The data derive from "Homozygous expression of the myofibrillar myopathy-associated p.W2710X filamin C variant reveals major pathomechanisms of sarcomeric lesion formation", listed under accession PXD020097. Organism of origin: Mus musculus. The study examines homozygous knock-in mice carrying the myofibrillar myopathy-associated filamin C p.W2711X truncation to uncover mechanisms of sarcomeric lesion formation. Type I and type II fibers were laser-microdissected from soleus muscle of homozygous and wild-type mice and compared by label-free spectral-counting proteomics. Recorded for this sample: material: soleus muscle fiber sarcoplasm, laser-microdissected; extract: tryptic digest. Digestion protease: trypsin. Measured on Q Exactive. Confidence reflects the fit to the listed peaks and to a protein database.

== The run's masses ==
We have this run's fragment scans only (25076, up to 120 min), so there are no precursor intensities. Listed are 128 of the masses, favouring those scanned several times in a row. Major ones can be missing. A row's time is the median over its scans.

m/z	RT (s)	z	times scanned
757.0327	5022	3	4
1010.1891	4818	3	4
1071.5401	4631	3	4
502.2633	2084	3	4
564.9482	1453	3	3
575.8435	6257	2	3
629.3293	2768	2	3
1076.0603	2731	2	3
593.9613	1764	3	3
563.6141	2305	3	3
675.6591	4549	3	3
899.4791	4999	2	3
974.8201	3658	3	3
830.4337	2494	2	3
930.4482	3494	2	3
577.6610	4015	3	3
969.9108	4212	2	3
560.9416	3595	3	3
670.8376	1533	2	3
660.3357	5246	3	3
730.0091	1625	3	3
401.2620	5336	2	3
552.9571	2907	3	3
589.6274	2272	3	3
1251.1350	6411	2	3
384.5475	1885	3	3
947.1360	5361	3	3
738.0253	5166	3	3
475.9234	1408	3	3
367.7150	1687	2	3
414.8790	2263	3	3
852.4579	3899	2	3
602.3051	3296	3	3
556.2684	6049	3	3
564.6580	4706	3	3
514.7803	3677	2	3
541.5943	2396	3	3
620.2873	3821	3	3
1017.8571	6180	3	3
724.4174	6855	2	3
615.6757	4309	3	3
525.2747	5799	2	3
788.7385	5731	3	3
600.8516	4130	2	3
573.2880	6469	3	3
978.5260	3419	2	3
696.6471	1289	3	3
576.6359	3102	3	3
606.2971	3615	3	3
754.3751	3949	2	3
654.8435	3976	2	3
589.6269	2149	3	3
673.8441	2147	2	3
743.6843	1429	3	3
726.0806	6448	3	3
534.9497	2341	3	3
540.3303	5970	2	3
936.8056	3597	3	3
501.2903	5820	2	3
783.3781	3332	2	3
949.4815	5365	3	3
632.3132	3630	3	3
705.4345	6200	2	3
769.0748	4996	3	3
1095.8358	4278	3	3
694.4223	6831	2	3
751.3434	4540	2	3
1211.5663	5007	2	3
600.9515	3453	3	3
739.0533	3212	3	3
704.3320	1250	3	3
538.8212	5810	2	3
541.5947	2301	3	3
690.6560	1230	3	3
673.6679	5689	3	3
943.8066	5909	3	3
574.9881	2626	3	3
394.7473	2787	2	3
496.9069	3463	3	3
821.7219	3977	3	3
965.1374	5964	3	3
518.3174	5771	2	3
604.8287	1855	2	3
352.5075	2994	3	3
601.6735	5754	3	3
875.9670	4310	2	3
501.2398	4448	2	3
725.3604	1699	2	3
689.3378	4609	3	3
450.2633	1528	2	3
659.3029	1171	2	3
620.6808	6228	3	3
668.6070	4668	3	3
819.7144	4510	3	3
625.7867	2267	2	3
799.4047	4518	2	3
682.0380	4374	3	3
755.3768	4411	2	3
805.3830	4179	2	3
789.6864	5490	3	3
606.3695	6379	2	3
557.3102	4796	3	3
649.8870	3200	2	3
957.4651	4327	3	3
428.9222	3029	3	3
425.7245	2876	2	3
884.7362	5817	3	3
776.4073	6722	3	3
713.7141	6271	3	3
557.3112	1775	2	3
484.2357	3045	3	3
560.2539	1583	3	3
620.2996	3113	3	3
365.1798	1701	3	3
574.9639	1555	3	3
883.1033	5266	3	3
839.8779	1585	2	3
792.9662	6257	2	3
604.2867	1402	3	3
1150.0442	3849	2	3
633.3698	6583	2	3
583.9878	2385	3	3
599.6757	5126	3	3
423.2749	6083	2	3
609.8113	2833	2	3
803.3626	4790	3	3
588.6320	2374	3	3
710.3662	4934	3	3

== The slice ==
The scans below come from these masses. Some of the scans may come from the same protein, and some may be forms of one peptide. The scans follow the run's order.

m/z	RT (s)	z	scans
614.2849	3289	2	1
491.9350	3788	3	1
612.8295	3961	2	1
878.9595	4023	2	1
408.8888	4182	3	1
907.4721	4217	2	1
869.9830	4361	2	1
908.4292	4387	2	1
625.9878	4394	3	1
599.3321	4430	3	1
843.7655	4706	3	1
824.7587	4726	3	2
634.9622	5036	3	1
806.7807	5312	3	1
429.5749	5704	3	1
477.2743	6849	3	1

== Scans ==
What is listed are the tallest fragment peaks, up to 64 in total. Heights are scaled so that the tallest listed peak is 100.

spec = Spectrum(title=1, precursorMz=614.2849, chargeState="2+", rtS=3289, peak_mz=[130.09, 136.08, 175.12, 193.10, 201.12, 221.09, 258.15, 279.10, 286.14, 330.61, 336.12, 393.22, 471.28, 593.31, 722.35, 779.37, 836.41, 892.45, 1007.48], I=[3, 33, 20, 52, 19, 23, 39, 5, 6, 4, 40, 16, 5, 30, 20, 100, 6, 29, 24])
Top candidate: GYDLGEAEFAR (99%)
Fragment matches: y1 = 175.12; y3 = 393.22; y5 = 593.31; y6 = 722.35; y7 = 779.37; y8 = 892.45; y9 = 1007.48; b2 = 221.09; b3 = 336.12; a2 = 193.10; internal YD = 279.10; internal DLG = 286.14; immonium Y = 136.08

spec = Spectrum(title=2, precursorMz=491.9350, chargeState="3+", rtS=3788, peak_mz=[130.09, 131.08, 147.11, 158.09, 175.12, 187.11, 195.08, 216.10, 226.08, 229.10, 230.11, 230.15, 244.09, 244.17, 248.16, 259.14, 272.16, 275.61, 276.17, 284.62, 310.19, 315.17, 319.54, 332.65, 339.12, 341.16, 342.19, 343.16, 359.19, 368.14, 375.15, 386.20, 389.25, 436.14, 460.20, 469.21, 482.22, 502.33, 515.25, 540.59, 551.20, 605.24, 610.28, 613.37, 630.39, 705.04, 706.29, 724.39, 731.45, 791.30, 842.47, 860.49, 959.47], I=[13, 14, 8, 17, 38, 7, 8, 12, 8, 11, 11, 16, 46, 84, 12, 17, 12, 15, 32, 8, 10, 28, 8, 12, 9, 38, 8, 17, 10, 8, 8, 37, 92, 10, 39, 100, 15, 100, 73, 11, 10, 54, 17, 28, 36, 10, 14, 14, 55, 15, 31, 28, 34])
Top candidate: [Carbamidomethyl]-TINEVETQILTR (75%)
Fragment matches: y1 = 175.12; y2 = 276.17; y3 = 389.25; y4 = 502.33; y5 = 630.39; y6 = 731.45; y7 = 860.49; b2 = 272.16; b3 = 386.20; b4 = 515.25; y1-NH3 = 158.09; y2-NH3 = 259.14; y5-NH3 = 613.37; y7-H2O = 842.47; a1 = 131.08; a2 = 244.17; internal NE-CO = 216.10; internal NE-H2O = 226.08; internal TQ = 230.11; internal NE = 244.09; internal NEV = 343.16

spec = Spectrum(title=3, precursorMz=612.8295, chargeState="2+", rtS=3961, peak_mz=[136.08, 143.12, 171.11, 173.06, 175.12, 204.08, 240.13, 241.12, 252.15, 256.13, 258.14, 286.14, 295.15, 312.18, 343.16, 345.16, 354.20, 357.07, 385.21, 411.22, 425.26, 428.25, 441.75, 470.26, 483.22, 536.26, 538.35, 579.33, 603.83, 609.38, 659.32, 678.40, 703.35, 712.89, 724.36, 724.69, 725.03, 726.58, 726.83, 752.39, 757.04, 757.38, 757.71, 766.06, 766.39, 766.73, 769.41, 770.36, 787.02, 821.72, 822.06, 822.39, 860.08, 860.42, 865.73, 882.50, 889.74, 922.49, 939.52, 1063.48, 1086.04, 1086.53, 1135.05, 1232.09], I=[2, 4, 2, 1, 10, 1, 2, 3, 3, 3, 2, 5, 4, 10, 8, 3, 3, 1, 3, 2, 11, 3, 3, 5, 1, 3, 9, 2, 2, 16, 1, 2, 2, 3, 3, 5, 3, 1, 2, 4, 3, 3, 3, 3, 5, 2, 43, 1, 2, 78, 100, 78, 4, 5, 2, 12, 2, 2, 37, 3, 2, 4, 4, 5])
Top candidate: DGLGLC[Carbamidomethyl]ALIHR (99%)
Fragment matches: y1 = 175.12; y2 = 312.18; y3 = 425.26; y4 = 538.35; y5 = 609.38; y6 = 769.41; y6^2+ = 385.21; y7 = 882.50; y7^2+ = 441.75; y8 = 939.52; y8^2+ = 470.26; b2 = 173.06; b3 = 286.14; b4 = 343.16; y2-NH3 = 295.15; y6-NH3 = 752.39; y8-NH3 = 922.49; a3 = 258.14; precursor-H2O^2+ = 603.83; internal LC[Carbamidomethyl]A = 345.16

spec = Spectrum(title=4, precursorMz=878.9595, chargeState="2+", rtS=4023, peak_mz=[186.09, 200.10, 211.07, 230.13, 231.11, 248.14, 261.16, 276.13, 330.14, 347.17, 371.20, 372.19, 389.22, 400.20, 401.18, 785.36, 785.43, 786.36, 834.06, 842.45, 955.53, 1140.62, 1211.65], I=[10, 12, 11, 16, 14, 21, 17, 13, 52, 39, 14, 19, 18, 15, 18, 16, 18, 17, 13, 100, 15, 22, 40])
Top candidate: QFAAQANAIGPWIQNK (99%)
Fragment matches: y2 = 261.16; y3 = 389.22; y6 = 785.43; y7 = 842.45; y8 = 955.53; y10 = 1140.62; y11 = 1211.65; b2 = 276.13; b3 = 347.17; y3-H2O = 371.20; y3-NH3 = 372.19; b3-NH3 = 330.14; b4-H2O = 400.20; b4-NH3 = 401.18; b8-NH3 = 785.36; a2 = 248.14; internal AQ = 200.10

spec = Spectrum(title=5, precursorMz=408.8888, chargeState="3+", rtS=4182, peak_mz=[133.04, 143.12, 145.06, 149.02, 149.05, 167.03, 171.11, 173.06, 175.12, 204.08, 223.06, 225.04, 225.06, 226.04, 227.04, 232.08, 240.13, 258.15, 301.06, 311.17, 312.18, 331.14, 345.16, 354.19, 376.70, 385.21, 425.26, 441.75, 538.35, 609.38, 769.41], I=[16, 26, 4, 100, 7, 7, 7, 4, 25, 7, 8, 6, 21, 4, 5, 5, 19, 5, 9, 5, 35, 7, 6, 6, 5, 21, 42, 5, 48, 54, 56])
The same neutral mass as scan 3, at another charge, but 4 min later. Recurring here: that scan's y1, y2, y3, y4, y5, y6, y6^2+ and y7^2+.
Top candidate: DGLGLC[Carbamidomethyl]ALIHR (99%)
Fragment matches: y1 = 175.12; y2 = 312.18; y3 = 425.26; y4 = 538.35; y5 = 609.38; y6 = 769.41; y6^2+ = 385.21; y7^2+ = 441.75; b2 = 173.06; y6-NH3^2+ = 376.70; a2 = 145.06; a3 = 258.15; internal GL-CO = 143.12; internal GL = 171.11; internal C[Carbamidomethyl]A-CO = 204.08; internal C[Carbamidomethyl]A = 232.08; internal GLC[Carbamidomethyl] = 331.14; internal LC[Carbamidomethyl]A = 345.16; immonium C(cam) = 133.04

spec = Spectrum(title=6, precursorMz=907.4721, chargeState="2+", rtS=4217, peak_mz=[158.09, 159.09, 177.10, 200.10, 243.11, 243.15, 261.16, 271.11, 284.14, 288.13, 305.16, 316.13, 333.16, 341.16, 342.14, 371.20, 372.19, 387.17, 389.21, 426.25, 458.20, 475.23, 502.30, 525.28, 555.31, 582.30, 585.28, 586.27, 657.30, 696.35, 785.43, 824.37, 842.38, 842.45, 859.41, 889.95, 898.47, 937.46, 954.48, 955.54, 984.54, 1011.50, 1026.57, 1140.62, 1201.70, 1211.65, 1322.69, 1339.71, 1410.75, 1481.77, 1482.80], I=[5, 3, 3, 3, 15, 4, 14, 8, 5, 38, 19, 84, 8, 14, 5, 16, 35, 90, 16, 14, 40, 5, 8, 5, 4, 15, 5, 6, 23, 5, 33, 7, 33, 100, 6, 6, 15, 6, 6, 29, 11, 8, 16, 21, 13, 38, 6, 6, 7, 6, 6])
Top candidate: none found

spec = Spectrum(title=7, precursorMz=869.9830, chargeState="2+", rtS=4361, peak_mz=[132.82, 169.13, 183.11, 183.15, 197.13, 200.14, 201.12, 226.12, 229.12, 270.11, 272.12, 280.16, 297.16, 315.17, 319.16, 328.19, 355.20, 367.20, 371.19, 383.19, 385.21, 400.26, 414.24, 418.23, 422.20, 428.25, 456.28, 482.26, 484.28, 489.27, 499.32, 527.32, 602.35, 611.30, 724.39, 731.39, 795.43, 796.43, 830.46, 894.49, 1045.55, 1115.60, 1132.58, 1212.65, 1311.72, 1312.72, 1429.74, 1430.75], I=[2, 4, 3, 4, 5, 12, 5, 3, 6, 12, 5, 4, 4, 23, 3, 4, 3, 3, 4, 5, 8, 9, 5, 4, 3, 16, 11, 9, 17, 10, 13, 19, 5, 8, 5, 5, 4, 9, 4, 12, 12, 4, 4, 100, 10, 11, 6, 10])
Top candidate: AKDIVPGDIVEIAVGDK (99%)
Fragment matches: y3 = 319.16; y4 = 418.23; y5 = 489.27; y6 = 602.35; y7 = 731.39; y8 = 830.46; y11 = 1115.60; y12 = 1212.65; y13 = 1311.72; b2 = 200.14; b3 = 315.17; b4 = 428.25; b5 = 527.32; b8 = 796.43; b2-NH3 = 183.11; b3-H2O = 297.16; a4 = 400.26; a5 = 499.32; internal VP-CO = 169.13; internal VP = 197.13; internal DI-CO = 201.12; internal DI = 229.12; internal PGD = 270.11; internal VGD = 272.12; internal DIV = 328.19; internal PGDI = 383.19; internal GDIV = 385.21; internal KDIV = 456.28; internal PGDIV = 482.26; internal PGDIVE = 611.30; y13 iso1 = 1312.72

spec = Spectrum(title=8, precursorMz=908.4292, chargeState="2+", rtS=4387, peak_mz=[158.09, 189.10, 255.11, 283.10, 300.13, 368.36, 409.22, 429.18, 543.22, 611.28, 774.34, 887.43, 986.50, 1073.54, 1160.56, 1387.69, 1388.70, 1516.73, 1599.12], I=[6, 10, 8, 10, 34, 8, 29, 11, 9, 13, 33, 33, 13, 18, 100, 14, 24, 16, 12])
Top candidate: [Gln->pyro-Glu]-QAVM[Oxidation]NSVFRQMSYAGK (60%)
Fragment matches: y12 = 1387.69; b4 = 429.18; b5 = 543.22; b10 = 1160.56; y13-H2O = 1516.73

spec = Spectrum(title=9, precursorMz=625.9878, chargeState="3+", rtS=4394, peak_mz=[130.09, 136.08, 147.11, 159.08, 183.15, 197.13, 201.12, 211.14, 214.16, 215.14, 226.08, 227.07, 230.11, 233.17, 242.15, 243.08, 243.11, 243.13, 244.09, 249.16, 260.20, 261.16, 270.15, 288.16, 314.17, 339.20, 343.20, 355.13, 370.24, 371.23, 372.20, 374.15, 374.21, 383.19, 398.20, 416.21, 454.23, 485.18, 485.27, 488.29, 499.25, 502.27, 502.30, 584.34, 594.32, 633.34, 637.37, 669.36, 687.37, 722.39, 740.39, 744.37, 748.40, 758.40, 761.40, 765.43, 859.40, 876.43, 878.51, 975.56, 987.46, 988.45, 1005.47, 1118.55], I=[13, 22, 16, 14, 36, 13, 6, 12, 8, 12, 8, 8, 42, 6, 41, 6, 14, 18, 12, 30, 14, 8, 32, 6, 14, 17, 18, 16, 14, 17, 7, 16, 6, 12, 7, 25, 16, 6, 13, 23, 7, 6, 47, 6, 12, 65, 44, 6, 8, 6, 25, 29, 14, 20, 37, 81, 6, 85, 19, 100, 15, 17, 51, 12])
Top candidate: SSIQITGALEDQMNQLK (99%)
Fragment matches: y1 = 147.11; y2 = 260.20; y4 = 502.30; y5 = 633.34; y6 = 761.40; y7 = 876.43; y8 = 1005.47; y9 = 1118.55; b3 = 288.16; b4 = 416.21; b7 = 687.37; b8 = 758.40; y1-NH3 = 130.09; y3-H2O = 370.24; y3-NH3 = 371.23; y4-NH3 = 485.27; y6-NH3 = 744.37; y7-NH3 = 859.40; y8-H2O = 987.46; b3-H2O = 270.15; b4-H2O = 398.20; b7-H2O = 669.36; b8-H2O = 740.39; internal TG = 159.08; internal IT-H2O = 197.13; internal SI = 201.12; internal IQ-CO = 214.16; internal IT = 215.14; internal TGA = 230.11; internal IQ = 242.15; internal NQ = 243.11; internal LE = 243.13; internal DQ = 244.09; internal ALE = 314.17; internal QIT = 343.20; internal QMN = 374.15; y8-H2O iso1 = 988.45

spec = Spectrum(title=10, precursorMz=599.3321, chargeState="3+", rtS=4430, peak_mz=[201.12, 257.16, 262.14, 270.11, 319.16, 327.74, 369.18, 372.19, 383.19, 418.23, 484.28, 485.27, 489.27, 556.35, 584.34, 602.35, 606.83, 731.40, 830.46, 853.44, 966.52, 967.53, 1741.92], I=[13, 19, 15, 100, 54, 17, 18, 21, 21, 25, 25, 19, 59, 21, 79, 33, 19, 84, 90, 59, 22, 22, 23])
Compared with scan 7, this peptide measures about 57.02 Da heavier. Recurring here: that scan's y3, y4, y5, y6, y7 and y8. Shifted by that mass: scan 7's b2 to 257.16, b3 to 372.19, b4 to 485.27, b5 to 584.34, b8 to 853.44.
Top candidate: [Carbamidomethyl]-AKDIVPGDIVEIAVGDK (60%); or AK[Carbamidomethyl]DIVPGDIVEIAVGDK (10%)
Fragment matches, taking the likeliest candidate: y2 = 262.14; y3 = 319.16; y4 = 418.23; y5 = 489.27; y6 = 602.35; y7 = 731.40; y8 = 830.46; y12^2+ = 606.83; b2 = 257.16; b3 = 372.19; b4 = 485.27; b5 = 584.34; b8 = 853.44; b9 = 966.52; a5 = 556.35; internal PGD = 270.11; internal VPGD = 369.18; internal PGDI = 383.19; b9 iso1 = 967.53

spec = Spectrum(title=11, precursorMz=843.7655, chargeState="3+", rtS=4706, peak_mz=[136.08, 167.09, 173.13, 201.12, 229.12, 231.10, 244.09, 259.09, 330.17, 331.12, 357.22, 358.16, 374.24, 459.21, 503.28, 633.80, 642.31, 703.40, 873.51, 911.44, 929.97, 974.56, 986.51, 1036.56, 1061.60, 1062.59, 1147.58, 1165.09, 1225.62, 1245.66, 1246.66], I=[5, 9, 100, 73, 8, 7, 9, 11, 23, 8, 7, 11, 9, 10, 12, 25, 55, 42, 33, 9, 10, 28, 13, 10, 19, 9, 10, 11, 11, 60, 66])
Top candidate: TVEEVLGH[Carbamidomethyl]FGVNESTGLSLEQVK (65%)
Fragment matches: y3 = 374.24; y4 = 503.28; y6 = 703.40; y8 = 873.51; y9 = 974.56; y10 = 1061.60; y17^2+ = 929.97; y18^2+ = 986.51; y21^2+ = 1165.09; b2 = 201.12; b3 = 330.17; b4 = 459.21; b11 = 1225.62; y3-NH3 = 357.22; a2 = 173.13; internal VE = 229.12; internal EE-CO = 231.10; internal NE = 244.09; internal EE = 259.09; internal NES = 331.12; internal VEE = 358.16

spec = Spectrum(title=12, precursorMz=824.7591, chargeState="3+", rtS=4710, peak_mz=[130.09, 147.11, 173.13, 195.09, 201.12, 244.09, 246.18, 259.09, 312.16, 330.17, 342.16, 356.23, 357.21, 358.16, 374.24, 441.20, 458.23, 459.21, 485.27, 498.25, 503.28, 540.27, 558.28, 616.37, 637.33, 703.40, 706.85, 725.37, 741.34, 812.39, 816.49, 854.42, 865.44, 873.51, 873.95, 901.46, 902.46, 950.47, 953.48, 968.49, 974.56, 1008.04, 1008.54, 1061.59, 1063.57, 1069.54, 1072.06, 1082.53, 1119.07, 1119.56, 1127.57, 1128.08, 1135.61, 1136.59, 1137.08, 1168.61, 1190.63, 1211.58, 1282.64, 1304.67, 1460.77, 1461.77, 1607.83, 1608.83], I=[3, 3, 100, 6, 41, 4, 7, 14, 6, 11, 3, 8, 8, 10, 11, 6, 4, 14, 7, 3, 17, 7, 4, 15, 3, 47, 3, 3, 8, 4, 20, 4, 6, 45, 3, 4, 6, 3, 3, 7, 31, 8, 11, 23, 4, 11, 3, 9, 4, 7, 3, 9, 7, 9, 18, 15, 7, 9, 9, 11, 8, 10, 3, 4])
Top candidate: TVEEVLGHFGVNESTGLSLEQVK (99%)
Fragment matches: y1 = 147.11; y2 = 246.18; y3 = 374.24; y4 = 503.28; y5 = 616.37; y6 = 703.40; y7 = 816.49; y8 = 873.51; y9 = 974.56; y10 = 1061.59; y11 = 1190.63; y12 = 1304.67; y14 = 1460.77; y15 = 1607.83; y17^2+ = 901.46; y20^2+ = 1072.06; y21^2+ = 1136.59; b2 = 201.12; b3 = 330.17; b4 = 459.21; b5 = 558.28; b8 = 865.44; b10 = 1069.54; b11 = 1168.61; b12 = 1282.64; y1-NH3 = 130.09; y3-H2O = 356.23; y3-NH3 = 357.21; y4-H2O = 485.27; y21-H2O^2+ = 1127.57; b3-H2O = 312.16; b4-H2O = 441.20; b5-H2O = 540.27; a2 = 173.13; internal GH = 195.09; internal NE = 244.09; internal EE = 259.09; internal GHF = 342.16; internal VEE = 358.16; internal SLEQ = 458.23; y21^2+ iso1 = 1137.08; y14 iso1 = 1461.77; y15 iso1 = 1608.83

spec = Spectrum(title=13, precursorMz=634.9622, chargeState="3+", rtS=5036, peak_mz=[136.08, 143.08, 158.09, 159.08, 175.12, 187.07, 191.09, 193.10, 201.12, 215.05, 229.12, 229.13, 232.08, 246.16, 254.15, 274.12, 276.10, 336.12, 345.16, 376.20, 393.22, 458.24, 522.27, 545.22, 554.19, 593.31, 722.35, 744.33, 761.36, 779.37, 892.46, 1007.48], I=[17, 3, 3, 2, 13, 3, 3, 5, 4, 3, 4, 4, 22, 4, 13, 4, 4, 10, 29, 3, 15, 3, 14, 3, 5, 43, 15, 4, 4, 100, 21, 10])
Against scan 1, this peptide measures about 675.31 Da heavier. Shared peaks include scan 1's y1, y3, y5, y6, y7, y8 and y9.
Top candidate: AC[Carbamidomethyl]LISMGYDLGEAEFAR (99%)
Fragment matches: y1 = 175.12; y2 = 246.16; y3 = 393.22; y4 = 522.27; y5 = 593.31; y6 = 722.35; y7 = 779.37; y8 = 892.46; y9 = 1007.48; b2 = 232.08; b3 = 345.16; b4 = 458.24; y1-NH3 = 158.09; y2-NH3 = 229.13; y3-NH3 = 376.20; y7-H2O = 761.36; internal GE-CO = 159.08; internal GE = 187.07; internal IS = 201.12; internal DL = 229.12; internal C[Carbamidomethyl]L = 274.12; internal SMG = 276.10; internal GYD = 336.12; immonium Y = 136.08

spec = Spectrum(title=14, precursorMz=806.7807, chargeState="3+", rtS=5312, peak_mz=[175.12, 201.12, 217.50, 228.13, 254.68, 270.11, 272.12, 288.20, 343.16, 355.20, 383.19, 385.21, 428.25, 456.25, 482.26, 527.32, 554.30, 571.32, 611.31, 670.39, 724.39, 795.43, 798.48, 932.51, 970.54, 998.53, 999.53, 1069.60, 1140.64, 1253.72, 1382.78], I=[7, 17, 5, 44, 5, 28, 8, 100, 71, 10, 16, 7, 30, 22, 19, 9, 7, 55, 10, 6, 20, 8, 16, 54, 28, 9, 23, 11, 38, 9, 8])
Top candidate: AK[Formyl]DIVPGDIVEIAVGDKVPADIR (80%); or [Formyl]-AKDIVPGDIVEIAVGDKVPADIR (10%)
Fragment matches, taking the likeliest candidate: y1 = 175.12; y2 = 288.20; y5 = 571.32; y6 = 670.39; y7 = 798.48; y9 = 970.54; y10 = 1069.60; y11 = 1140.64; y12 = 1253.72; y13 = 1382.78; y18^2+ = 932.51; b2 = 228.13; b3 = 343.16; b4 = 456.25; b7^2+ = 355.20; y5-NH3 = 554.30; a4 = 428.25; internal PGD = 270.11; internal K[Formyl]D = 272.12; internal PGDI = 383.19; internal K[Formyl]DI = 385.21; internal PGDIV = 482.26; internal PGDIVE = 611.31

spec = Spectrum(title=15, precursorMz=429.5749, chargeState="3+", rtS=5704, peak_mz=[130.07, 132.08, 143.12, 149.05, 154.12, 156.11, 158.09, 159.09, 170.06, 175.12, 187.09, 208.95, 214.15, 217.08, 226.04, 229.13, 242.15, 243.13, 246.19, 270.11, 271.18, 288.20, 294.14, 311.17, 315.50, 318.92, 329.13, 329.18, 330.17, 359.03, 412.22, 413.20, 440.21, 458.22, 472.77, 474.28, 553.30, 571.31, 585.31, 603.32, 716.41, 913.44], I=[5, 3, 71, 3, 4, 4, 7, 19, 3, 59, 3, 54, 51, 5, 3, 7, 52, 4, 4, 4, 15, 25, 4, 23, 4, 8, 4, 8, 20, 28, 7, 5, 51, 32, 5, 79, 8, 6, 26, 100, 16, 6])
Top candidate: [Carbamidomethyl]-LASELLEWIR (70%)
Fragment matches: y1 = 175.12; y2 = 288.20; y3 = 474.28; y4 = 603.32; y5 = 716.41; b2 = 242.15; b3 = 329.18; b4 = 458.22; b5 = 571.31; y1-NH3 = 158.09; y2-NH3 = 271.18; y3-NH3^2+ = 229.13; y4-H2O = 585.31; b3-H2O = 311.17; b4-H2O = 440.21; b5-H2O = 553.30; a1 = 143.12; a2 = 214.15; internal SE = 217.08; internal EL = 243.13; internal SEL = 330.17; immonium W = 159.09

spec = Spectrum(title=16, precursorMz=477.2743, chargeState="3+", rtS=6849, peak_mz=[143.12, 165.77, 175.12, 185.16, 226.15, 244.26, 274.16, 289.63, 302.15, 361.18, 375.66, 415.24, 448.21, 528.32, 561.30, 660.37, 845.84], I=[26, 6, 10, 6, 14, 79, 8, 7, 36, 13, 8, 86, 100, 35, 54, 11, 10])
Top candidate: [Carbamidomethyl]-LMLLLEVISGER (70%)
Fragment matches: y1 = 175.12; y3 = 361.18; y4 = 448.21; y5 = 561.30; y6 = 660.37; b2 = 302.15; b3 = 415.24; b4 = 528.32; a1 = 143.12; a2 = 274.16

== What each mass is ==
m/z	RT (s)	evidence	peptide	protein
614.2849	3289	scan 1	GYDLGEAEFAR	Actn2
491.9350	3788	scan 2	[Carbamidomethyl]-TINEVETQILTR (uncertain)	Actn2, if the peptide is right
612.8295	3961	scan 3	DGLGLC[Carbamidomethyl]ALIHR	Actn2
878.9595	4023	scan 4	QFAAQANAIGPWIQNK	Actn2
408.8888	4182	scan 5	DGLGLC[Carbamidomethyl]ALIHR	Actn2
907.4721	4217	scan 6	unassigned	-
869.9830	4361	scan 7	AKDIVPGDIVEIAVGDK	Atp2a2
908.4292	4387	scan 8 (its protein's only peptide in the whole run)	[Gln->pyro-Glu]-QAVM[Oxidation]NSVFRQMSYAGK (uncertain)	Rbm7, if the peptide is right (rests on one peptide)
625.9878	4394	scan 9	SSIQITGALEDQMNQLK	Actn2
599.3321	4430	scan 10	[Carbamidomethyl]-AKDIVPGDIVEIAVGDK (uncertain)	Atp2a2, if the peptide is right
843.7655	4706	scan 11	TVEEVLGH[Carbamidomethyl]FGVNESTGLSLEQVK (uncertain)	Atp2a2, if the peptide is right
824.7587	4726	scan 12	TVEEVLGHFGVNESTGLSLEQVK	Atp2a2
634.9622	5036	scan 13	AC[Carbamidomethyl]LISMGYDLGEAEFAR	Actn2
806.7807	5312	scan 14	AK[Formyl]DIVPGDIVEIAVGDKVPADIR (site uncertain)	Atp2a2
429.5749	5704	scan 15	[Carbamidomethyl]-LASELLEWIR (uncertain)	Actn2 (or a close relative), if the peptide is right
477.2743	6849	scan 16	[Carbamidomethyl]-LMLLLEVISGER (uncertain)	Actn2 (or a close relative), if the peptide is right

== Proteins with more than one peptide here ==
- Scans 1, 3, 4, 5, 9 and 13: 5 peptides of Alpha-actinin-2 (Actn2, Q9JI91). These scans cover residues 182-192, 641-656, 663-679 and 780-796 of its 894 residues. Scans 2, 15 and 16 may belong here too.
- Scans 7, 12 and 14: 3 peptides of Sarcoplasmic/endoplasmic reticulum calcium ATPase 2 (Atp2a2, O55143). These scans cover residues 8-30 and 142-164 of its 1044 residues. Scans 10 and 11 may belong here too.